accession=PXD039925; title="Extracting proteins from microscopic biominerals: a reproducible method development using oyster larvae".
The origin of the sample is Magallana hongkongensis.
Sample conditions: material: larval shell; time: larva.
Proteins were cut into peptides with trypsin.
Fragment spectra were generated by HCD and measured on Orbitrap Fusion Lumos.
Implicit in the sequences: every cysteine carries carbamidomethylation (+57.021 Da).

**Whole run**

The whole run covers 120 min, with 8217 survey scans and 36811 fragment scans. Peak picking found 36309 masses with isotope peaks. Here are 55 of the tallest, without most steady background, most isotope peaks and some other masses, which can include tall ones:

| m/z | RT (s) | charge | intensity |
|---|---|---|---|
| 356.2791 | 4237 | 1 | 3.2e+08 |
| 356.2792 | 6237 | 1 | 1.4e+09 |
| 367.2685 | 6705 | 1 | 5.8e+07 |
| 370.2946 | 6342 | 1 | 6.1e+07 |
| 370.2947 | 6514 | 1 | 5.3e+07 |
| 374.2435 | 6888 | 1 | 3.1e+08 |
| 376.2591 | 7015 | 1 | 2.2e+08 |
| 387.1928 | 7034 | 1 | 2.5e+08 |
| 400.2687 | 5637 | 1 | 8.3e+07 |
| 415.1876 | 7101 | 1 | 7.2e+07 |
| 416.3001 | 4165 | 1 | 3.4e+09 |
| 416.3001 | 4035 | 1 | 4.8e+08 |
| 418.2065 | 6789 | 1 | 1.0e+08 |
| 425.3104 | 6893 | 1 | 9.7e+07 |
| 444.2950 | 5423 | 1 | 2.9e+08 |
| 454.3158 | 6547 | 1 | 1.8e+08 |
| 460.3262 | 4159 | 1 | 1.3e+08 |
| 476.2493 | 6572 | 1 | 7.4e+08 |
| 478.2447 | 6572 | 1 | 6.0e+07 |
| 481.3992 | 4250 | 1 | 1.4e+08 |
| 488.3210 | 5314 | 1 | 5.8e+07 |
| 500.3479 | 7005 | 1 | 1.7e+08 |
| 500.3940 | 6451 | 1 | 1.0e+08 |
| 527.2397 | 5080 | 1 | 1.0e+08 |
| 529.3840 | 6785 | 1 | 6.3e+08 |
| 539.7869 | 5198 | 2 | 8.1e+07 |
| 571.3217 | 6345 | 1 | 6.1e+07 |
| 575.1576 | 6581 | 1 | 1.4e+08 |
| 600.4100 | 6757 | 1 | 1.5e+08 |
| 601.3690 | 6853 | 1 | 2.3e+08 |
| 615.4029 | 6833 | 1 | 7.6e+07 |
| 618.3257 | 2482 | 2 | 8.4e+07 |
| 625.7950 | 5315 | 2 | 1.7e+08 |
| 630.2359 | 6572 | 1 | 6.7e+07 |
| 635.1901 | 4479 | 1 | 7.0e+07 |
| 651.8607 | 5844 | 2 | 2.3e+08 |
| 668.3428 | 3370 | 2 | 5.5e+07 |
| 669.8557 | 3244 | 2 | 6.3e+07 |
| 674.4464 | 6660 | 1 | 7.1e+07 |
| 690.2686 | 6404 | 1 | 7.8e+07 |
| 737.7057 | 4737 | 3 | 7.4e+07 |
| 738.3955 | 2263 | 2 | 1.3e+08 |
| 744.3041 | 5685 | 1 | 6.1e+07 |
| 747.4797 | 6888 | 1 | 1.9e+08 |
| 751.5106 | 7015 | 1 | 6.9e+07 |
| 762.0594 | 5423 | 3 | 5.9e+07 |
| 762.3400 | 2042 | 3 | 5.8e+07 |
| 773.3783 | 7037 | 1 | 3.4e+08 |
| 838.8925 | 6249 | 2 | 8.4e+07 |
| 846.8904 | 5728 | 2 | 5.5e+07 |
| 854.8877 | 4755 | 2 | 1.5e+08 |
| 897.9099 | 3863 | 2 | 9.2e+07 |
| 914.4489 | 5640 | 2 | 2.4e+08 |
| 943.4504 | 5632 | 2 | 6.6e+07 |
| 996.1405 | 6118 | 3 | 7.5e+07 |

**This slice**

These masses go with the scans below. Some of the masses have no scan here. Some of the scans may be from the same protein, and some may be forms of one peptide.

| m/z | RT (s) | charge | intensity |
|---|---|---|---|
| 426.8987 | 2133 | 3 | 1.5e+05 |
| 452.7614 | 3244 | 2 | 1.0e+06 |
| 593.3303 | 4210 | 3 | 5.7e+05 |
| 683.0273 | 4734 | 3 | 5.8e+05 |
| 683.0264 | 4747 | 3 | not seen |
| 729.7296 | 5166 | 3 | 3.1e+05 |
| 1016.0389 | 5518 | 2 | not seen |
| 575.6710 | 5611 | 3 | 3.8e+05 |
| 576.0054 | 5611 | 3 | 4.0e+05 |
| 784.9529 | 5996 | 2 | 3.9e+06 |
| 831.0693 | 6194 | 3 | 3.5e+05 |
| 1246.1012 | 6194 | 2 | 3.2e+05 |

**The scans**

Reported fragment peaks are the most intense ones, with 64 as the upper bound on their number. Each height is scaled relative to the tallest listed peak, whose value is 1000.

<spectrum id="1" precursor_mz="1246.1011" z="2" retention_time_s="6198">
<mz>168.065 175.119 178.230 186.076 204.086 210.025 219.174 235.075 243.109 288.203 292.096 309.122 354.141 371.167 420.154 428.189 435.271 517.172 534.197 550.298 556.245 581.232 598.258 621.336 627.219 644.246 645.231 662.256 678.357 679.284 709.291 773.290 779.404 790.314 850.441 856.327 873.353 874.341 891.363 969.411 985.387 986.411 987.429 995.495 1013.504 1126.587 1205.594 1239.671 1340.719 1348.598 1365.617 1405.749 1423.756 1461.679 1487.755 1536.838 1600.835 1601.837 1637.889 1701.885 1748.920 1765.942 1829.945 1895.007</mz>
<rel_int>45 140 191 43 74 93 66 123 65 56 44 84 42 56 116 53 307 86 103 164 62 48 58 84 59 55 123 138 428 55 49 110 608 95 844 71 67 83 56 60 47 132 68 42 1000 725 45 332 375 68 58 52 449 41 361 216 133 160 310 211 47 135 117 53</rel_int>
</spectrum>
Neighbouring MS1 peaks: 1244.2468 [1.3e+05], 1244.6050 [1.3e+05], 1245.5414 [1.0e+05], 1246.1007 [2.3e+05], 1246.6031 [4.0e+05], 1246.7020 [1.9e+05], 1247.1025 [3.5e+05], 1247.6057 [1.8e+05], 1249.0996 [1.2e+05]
First choice: SM[+15.9949]GQNQQTIM[+15.9949]TLLYATGADFLR
Probability correct: 99%
Marked peaks: 175.119 y1+, 288.203 y2+, 435.271 y3+, 550.298 y4+, 621.336 y5+, 678.357 y6+, 779.404 y7+, 850.441 y8+, 1013.504 y9+, 1126.587 y10+, 1239.671 y11+, 1340.719 y12+, 1487.755 y13+, 1600.835 y14+, 1701.885 y15+, 1829.945 y16+, 235.075 b2+, 292.096 b3+, 420.154 b4+, 534.197 b5+, 662.256 b6+, 790.314 b7+, 891.363 b8+, 1365.617 b12+, 995.495 y9-H2O+, 1423.756 y13-CH4SO+, 1536.838 y14-CH4SO+, 1637.889 y15-CH4SO+, 1765.942 y16-CH4SO+, 517.172 b5-NH3+, 598.258 b6-CH4SO+, 644.246 b6-H2O+, 645.231 b6-NH3+, 773.290 b7-NH3+, 873.353 b8-H2O+, 874.341 b8-NH3+, 1348.598 b12-NH3+, 1461.679 b13-NH3+, 243.109 internal QN, 371.167 internal QNQ, 428.189 internal GQNQ, 1601.837 y14+ 13C

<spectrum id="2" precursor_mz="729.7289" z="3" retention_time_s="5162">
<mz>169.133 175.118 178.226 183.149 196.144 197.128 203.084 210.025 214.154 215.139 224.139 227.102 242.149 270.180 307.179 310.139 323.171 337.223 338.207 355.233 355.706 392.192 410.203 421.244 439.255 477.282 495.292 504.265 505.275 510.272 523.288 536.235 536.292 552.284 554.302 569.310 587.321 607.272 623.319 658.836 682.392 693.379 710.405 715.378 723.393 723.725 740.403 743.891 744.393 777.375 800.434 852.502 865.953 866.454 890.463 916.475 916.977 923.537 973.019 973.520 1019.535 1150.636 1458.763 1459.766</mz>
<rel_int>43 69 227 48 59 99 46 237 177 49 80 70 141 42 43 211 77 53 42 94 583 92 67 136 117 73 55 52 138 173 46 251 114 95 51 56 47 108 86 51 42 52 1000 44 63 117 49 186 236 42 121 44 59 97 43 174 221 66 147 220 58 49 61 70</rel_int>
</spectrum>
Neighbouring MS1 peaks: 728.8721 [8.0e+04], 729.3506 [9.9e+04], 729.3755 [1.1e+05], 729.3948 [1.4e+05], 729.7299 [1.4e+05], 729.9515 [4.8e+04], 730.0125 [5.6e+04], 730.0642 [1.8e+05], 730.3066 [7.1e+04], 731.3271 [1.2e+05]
First choice: QLITMLGLAPEPPDPPAGGRR at M+1
Probability correct: 99%
Marked peaks: 175.118 y1+, 307.179 y6++, 710.405 y7+, 355.706 y7++, 1019.535 y10+, 510.272 y10++, 623.319 y12++, 658.836 y13++, 715.378 y14++, 743.891 y15++, 800.434 y16++, 865.953 y17++, 916.475 y18++, 973.019 y19++, 242.149 b2+, 355.233 b3+, 587.321 b5+, 693.379 y7-NH3+, 224.139 b2-H2O+, 337.223 b3-H2O+, 338.207 b3-NH3+, 439.255 b4-NH3+, 569.310 b5-H2O+, 682.392 b6-H2O+, 740.403 b7-NH3+, 852.502 b8-H2O+, 923.537 b9-H2O+, 1458.763 b14-H2O+, 214.154 a2+, 723.393 precursor-H2O+++, 723.725 precursor-NH3+++, 197.128 internal IT-H2O, 215.139 internal IT, 227.102 internal PE, 310.139 internal PPD, 323.171 internal PPAG, 536.235 internal PEPPD, 536.292 internal PPAGGR, 744.393 y15++ 13C, 866.454 y17++ 13C, 916.977 y18++ 13C, 973.520 y19++ 13C, 1459.766 b14-H2O+ 13C

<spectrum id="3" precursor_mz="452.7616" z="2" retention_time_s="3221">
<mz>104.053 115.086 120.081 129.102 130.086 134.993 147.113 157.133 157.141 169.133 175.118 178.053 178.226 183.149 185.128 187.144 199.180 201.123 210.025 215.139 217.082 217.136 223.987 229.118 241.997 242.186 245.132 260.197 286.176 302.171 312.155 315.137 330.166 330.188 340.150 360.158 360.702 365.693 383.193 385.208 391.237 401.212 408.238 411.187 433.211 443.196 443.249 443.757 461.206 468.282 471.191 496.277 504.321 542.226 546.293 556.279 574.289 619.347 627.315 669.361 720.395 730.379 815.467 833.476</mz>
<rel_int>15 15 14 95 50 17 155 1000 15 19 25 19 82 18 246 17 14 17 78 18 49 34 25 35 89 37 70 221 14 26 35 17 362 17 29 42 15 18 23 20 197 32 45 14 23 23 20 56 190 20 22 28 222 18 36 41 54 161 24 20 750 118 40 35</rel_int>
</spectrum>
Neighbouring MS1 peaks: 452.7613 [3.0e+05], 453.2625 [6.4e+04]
First choice: ALTDIMLK
Probability correct: 99%
Marked peaks: 147.113 y1+, 260.197 y2+, 391.237 y3+, 504.321 y4+, 619.347 y5+, 720.395 y6+, 360.702 y6++, 833.476 y7+, 185.128 b2+, 286.176 b3+, 129.102 y1-H2O+, 130.086 y1-NH3+, 242.186 y2-H2O+, 815.467 y7-H2O+, 408.238 y7-H2O++, 383.193 b4-H2O+, 496.277 b5-H2O+, 627.315 b6-H2O+, 157.133 a2+, 443.757 precursor-H2O++, 187.144 internal LT-CO, 201.123 internal DI-CO, 215.139 internal LT, 217.082 internal TD, 217.136 internal IM-CO, 229.118 internal DI, 245.132 internal IM, 312.155 internal LTD-H2O, 330.166 internal LTD, 360.158 internal DIM, 443.249 internal LTDI, 461.206 internal TDIM, 104.053 imm M

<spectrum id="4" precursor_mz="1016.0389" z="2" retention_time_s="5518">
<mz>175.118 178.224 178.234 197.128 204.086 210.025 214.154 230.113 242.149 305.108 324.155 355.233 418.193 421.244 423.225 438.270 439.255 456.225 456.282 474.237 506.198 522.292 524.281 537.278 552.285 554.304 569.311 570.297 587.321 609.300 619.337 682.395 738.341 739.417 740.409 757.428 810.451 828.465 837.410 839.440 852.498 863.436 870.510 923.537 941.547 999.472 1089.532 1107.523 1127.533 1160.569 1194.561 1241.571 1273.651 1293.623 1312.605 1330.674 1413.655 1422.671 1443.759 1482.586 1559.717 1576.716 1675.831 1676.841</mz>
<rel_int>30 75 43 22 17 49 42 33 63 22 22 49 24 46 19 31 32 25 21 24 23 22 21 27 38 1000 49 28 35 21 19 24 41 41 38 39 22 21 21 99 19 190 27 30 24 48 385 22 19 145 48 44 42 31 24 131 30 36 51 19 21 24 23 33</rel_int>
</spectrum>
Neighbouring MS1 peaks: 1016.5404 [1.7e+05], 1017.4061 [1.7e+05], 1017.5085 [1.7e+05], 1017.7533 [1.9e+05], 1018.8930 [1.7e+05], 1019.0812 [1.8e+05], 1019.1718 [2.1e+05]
First choice: QLITMLGLAPEPPDPPAGGR at M+1
Probability correct: 99%
Marked peaks: 175.118 y1+, 554.304 y6+, 863.436 y9+, 1089.532 y11+, 1160.569 y12+, 1273.651 y13+, 1330.674 y14+, 1443.759 y15+, 1675.831 y17+, 242.149 b2+, 355.233 b3+, 456.282 b4+, 587.321 b5+, 757.428 b7+, 870.510 b8+, 941.547 b9+, 537.278 y6-NH3+, 438.270 b4-H2O+, 439.255 b4-NH3+, 569.311 b5-H2O+, 570.297 b5-NH3+, 682.395 b6-H2O+, 739.417 b7-H2O+, 852.498 b8-H2O+, 923.537 b9-H2O+, 214.154 a2+, 324.155 internal PEP, 1676.841 y17+ 13C

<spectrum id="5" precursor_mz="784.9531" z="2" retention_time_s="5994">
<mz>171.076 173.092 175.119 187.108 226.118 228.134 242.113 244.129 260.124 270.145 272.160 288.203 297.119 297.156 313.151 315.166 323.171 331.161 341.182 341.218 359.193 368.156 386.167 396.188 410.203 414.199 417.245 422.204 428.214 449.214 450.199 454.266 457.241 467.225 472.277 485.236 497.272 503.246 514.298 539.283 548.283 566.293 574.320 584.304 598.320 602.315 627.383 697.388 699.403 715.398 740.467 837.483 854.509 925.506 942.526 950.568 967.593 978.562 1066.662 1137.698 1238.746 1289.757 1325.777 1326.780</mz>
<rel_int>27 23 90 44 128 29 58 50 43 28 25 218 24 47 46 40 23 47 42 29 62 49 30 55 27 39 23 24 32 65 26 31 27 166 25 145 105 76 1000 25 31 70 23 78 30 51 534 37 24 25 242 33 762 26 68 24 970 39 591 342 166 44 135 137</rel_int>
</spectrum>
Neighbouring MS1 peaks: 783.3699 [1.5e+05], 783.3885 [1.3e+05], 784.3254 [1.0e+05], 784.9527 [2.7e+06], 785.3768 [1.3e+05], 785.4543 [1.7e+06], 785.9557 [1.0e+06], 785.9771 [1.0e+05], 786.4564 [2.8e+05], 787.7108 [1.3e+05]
First choice: GSVSTAVLNILPELR
Probability correct: 99%
Marked peaks: 175.119 y1+, 288.203 y2+, 417.245 y3+, 514.298 y4+, 627.383 y5+, 740.467 y6+, 854.509 y7+, 967.593 y8+, 1066.662 y9+, 1137.698 y10+, 1238.746 y11+, 1325.777 y12+, 244.129 b3+, 331.161 b4+, 503.246 b6+, 602.315 b7+, 715.398 b8+, 942.526 b10+, 497.272 y4-NH3+, 837.483 y7-NH3+, 950.568 y8-NH3+, 226.118 b3-H2O+, 313.151 b4-H2O+, 414.199 b5-H2O+, 485.236 b6-H2O+, 584.304 b7-H2O+, 697.388 b8-H2O+, 925.506 b10-NH3+, 574.320 a7+, 173.092 internal TA, 187.108 internal SV, 228.134 internal LN, 242.113 internal STA-H2O, 260.124 internal STA, 272.160 internal TAV, 341.218 internal LNI, 359.193 internal VSTA, 1326.780 y12+ 13C

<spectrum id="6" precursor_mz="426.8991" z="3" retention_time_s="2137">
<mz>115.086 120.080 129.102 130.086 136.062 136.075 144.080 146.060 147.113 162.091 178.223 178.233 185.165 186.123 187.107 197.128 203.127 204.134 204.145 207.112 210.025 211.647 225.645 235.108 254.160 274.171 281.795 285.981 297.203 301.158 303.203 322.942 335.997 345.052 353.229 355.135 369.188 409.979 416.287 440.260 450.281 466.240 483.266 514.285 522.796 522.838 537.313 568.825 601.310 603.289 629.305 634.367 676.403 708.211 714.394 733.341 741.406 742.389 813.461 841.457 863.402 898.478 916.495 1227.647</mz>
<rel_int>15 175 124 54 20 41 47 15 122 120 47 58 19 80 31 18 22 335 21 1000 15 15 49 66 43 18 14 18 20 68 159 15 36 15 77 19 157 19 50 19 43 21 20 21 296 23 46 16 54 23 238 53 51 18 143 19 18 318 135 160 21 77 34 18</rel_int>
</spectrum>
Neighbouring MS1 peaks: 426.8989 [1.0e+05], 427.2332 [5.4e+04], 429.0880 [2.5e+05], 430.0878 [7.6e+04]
First choice: SFPRDPYIVGK
Probability correct: 95%
Marked peaks: 147.113 y1+, 204.134 y2+, 303.203 y3+, 416.287 y4+, 676.403 y6+, 522.796 y9++, 235.108 b2+, 603.289 b5+, 863.402 b7+, 129.102 y1-H2O+, 130.086 y1-NH3+, 186.123 y2-H2O+, 187.107 y2-NH3+, 514.285 y9-NH3++, 207.112 a2+, 254.160 internal PR, 369.188 internal PRD, 466.240 internal PRDP, 629.305 internal PRDPY, 742.389 internal PRDPYI, 120.080 imm F, 136.075 imm Y

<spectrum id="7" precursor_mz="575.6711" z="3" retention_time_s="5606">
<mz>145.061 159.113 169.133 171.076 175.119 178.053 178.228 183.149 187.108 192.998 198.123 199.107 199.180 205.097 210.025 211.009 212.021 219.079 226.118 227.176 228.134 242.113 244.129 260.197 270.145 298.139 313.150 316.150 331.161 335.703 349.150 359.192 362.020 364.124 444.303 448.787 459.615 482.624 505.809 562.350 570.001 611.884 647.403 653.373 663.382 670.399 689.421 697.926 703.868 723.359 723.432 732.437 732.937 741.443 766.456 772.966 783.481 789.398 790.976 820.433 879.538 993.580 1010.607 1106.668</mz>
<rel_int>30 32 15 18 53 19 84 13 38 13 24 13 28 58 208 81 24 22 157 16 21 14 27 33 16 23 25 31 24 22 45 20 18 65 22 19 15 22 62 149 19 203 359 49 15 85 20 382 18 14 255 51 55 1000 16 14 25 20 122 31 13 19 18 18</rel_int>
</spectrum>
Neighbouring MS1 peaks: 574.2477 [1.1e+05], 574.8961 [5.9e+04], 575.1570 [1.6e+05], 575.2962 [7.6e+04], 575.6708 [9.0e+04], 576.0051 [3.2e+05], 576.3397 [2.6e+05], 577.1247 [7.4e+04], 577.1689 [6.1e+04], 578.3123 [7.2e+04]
Compared with scan 5, this peptide measures about 156.10 Da heavier. Shared peaks include that scan's b3+, b4+ and y1+. Moved by the same mass: that scan's y2+ to 444.303 (y3+ here), y4+ to 670.399 (y5+ here), y5+ to 783.481 (y6+ here), y7+ to 1010.607 (y8+ here).
First choice: GSVSTAVLNILPELRR
Probability correct: 99%
Marked peaks: 175.119 y1+, 444.303 y3+, 670.399 y5+, 335.703 y5++, 783.481 y6+, 448.787 y7++, 1010.607 y8+, 505.809 y8++, 562.350 y9++, 611.884 y10++, 647.403 y11++, 697.926 y12++, 741.443 y13++, 790.976 y14++, 145.061 b2+, 244.129 b3+, 331.161 b4+, 653.373 y5-NH3+, 766.456 y6-NH3+, 879.538 y7-NH3+, 993.580 y8-NH3+, 1106.668 y9-NH3+, 732.437 y13-H2O++, 226.118 b3-H2O+, 313.150 b4-H2O+, 570.001 precursor-NH3+++, 159.113 internal SV-CO, 187.108 internal SV, 199.180 internal IL-CO, 227.176 internal IL, 228.134 internal LN, 359.192 internal VSTA, 732.937 y13-H2O++ 13C

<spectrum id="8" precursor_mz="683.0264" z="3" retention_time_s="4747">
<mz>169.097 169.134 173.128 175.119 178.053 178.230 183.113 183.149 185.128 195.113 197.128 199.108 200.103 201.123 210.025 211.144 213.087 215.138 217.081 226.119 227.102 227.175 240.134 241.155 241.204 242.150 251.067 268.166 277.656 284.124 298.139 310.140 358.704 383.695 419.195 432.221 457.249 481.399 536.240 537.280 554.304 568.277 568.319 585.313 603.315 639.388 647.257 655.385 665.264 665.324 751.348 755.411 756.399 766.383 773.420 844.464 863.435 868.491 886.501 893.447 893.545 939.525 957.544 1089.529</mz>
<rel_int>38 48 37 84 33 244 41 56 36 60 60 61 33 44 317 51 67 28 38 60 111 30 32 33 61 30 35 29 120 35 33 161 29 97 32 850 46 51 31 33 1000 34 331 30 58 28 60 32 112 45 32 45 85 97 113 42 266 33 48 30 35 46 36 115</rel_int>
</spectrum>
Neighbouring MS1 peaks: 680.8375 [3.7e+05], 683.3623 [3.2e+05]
First choice: QLITM[+15.9949]LGLAPEPPDPPAGGR at M+1
Probability correct: 99%
Marked peaks: 175.119 y1+, 457.249 y5+, 554.304 y6+, 277.656 y6++, 766.383 y8+, 383.695 y8++, 863.435 y9+, 432.221 y9++, 1089.529 y11+, 242.150 b2+, 603.315 b5+, 773.420 b7+, 886.501 b8+, 957.544 b9+, 537.280 y6-NH3+, 755.411 b7-H2O+, 756.399 b7-NH3+, 868.491 b8-H2O+, 893.545 b9-CH4SO+, 939.525 b9-H2O+, 169.097 internal AP, 185.128 internal LA, 195.113 internal PP, 197.128 internal IT-H2O, 199.108 internal PE-CO, 213.087 internal PD, 215.138 internal IT, 226.119 internal PAG, 227.102 internal PE, 227.175 internal LI, 298.139 internal APE, 310.140 internal PPD, 419.195 internal TM[+15.9949]LG

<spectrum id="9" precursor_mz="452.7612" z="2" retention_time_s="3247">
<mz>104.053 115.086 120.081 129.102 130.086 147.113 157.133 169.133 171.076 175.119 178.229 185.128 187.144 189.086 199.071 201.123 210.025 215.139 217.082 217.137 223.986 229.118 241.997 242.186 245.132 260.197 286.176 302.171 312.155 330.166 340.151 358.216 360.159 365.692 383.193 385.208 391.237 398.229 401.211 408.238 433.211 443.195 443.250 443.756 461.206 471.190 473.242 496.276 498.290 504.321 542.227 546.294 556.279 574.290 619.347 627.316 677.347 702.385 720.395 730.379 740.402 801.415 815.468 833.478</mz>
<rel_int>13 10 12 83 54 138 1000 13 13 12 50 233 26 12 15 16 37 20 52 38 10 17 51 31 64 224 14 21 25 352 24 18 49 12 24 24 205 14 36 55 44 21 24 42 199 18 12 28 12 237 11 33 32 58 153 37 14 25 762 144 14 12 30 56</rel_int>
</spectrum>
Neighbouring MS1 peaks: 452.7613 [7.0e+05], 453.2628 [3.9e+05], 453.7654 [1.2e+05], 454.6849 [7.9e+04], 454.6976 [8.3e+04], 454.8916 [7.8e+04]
The same precursor as scan 3 and at about the same time. The peaks in common include scan 3's b3+, y1+, y2+, y3+, y4+, y5+, y6+ and y7+.
First choice: ALTDIMLK
Probability correct: 99%
Marked peaks: 147.113 y1+, 260.197 y2+, 391.237 y3+, 504.321 y4+, 619.347 y5+, 720.395 y6+, 833.478 y7+, 185.128 b2+, 286.176 b3+, 129.102 y1-H2O+, 130.086 y1-NH3+, 242.186 y2-H2O+, 702.385 y6-H2O+, 815.468 y7-H2O+, 408.238 y7-H2O++, 383.193 b4-H2O+, 496.276 b5-H2O+, 627.316 b6-H2O+, 740.402 b7-H2O+, 157.133 a2+, 443.756 precursor-H2O++, 187.144 internal LT-CO, 189.086 internal TD-CO, 199.071 internal TD-H2O, 201.123 internal DI-CO, 215.139 internal LT, 217.082 internal TD, 217.137 internal IM-CO, 229.118 internal DI, 245.132 internal IM, 312.155 internal LTD-H2O, 330.166 internal LTD, 358.216 internal IML, 360.159 internal DIM, 443.250 internal LTDI, 461.206 internal TDIM, 473.242 internal DIML, 104.053 imm M

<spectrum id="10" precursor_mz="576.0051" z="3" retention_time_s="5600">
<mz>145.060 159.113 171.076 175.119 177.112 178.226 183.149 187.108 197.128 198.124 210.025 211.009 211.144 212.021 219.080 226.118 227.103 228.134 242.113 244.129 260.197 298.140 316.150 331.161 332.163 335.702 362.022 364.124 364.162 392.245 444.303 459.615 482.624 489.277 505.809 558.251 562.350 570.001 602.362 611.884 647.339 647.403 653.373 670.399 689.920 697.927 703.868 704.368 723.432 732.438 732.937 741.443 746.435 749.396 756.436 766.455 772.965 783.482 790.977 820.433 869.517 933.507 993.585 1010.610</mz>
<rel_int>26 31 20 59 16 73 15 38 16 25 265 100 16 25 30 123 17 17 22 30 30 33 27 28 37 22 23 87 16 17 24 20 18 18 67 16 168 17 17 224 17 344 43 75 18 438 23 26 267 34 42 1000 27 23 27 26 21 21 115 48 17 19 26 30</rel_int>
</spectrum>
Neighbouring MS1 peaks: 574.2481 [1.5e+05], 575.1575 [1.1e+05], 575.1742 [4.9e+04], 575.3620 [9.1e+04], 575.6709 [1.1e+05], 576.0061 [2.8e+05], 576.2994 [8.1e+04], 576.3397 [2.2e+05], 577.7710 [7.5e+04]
First choice: GSVSTAVLNILPELRR at M+1
Probability correct: 99%
Marked peaks: 175.119 y1+, 444.303 y3+, 670.399 y5+, 335.702 y5++, 783.482 y6+, 392.245 y6++, 1010.610 y8+, 505.809 y8++, 562.350 y9++, 611.884 y10++, 647.403 y11++, 697.927 y12++, 741.443 y13++, 790.977 y14++, 145.060 b2+, 244.129 b3+, 331.161 b4+, 653.373 y5-NH3+, 766.455 y6-NH3+, 993.585 y8-NH3+, 732.438 y13-H2O++, 226.118 b3-H2O+, 570.001 precursor-NH3+++, 159.113 internal SV-CO, 183.149 internal LP-CO, 187.108 internal SV, 211.144 internal LP, 227.103 internal PE, 228.134 internal LN, 732.937 y13-H2O++ 13C

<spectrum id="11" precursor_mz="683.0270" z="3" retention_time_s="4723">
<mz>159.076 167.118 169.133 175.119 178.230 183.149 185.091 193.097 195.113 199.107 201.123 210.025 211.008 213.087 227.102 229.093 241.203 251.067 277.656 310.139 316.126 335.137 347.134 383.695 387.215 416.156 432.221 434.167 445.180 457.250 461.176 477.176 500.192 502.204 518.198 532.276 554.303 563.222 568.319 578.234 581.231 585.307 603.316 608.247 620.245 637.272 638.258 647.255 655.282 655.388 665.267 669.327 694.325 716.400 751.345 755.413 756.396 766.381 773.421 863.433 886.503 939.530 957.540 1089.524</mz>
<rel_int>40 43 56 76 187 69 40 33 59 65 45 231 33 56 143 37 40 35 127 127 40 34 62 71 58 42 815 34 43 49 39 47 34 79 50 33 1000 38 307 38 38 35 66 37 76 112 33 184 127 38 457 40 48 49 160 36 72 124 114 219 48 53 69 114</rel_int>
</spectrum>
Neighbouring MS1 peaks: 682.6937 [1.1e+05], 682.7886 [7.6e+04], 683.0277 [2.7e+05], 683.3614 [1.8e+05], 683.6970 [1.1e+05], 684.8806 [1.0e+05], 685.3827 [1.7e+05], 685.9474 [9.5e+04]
First choice: QLITM[+15.9949]LGLAPEPPDPPAGGR at M+1
Probability correct: 99%
Marked peaks: 175.119 y1+, 457.250 y5+, 554.303 y6+, 277.656 y6++, 669.327 y7+, 766.381 y8+, 383.695 y8++, 863.433 y9+, 432.221 y9++, 1089.524 y11+, 603.316 b5+, 716.400 b6+, 773.421 b7+, 886.503 b8+, 957.540 b9+, 585.307 b5-H2O+, 755.413 b7-H2O+, 756.396 b7-NH3+, 939.530 b9-H2O+, 167.118 internal PP-CO, 185.091 internal PD-CO, 195.113 internal PP, 199.107 internal PE-CO, 213.087 internal PD, 227.102 internal PE, 310.139 internal PPD

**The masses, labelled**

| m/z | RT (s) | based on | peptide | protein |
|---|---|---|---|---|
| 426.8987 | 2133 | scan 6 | SFPRDPYIVGK | Chitin-binding type-4 domain-containing protein (A0A8W8P0S3) |
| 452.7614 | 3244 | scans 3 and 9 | ALTDIMLK | Chitin-binding type-4 domain-containing protein (A0A8W8P0S3) |
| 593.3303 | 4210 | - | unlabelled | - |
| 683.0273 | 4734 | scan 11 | QLITM[+15.9949]LGLAPEPPDPPAGGR at M+1 | Chitin-binding type-4 domain-containing protein (A0A8W8P0S3) |
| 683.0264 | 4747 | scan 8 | QLITM[+15.9949]LGLAPEPPDPPAGGR at M+1 | Chitin-binding type-4 domain-containing protein (A0A8W8P0S3) |
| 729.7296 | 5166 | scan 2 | QLITMLGLAPEPPDPPAGGRR at M+1 | Chitin-binding type-4 domain-containing protein (A0A8W8P0S3) |
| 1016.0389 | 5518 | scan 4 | QLITMLGLAPEPPDPPAGGR at M+1 | Chitin-binding type-4 domain-containing protein (A0A8W8P0S3) |
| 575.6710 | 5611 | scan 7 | GSVSTAVLNILPELRR | Chitin-binding type-4 domain-containing protein (A0A8W8P0S3) |
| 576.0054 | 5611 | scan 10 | GSVSTAVLNILPELRR at M+1 | Chitin-binding type-4 domain-containing protein (A0A8W8P0S3) |
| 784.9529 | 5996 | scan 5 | GSVSTAVLNILPELR | Chitin-binding type-4 domain-containing protein (A0A8W8P0S3) |
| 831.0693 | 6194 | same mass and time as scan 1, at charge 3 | SM[+15.9949]GQNQQTIM[+15.9949]TLLYATGADFLR | Chitin-binding type-4 domain-containing protein (A0A8W8P0S3) |
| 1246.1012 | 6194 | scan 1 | SM[+15.9949]GQNQQTIM[+15.9949]TLLYATGADFLR | Chitin-binding type-4 domain-containing protein (A0A8W8P0S3) |

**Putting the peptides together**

- Scans 1, 2, 3, 4, 5, 6, 7, 8, 9, 10 and 11: 7 peptides of Chitin-binding type-4 domain-containing protein (A0A8W8P0S3, Magallana gigas). These scans cover residues 1769-1776, 2364-2385, 2396-2411, 2420-2430 and 2487-2507 of its 2699 residues.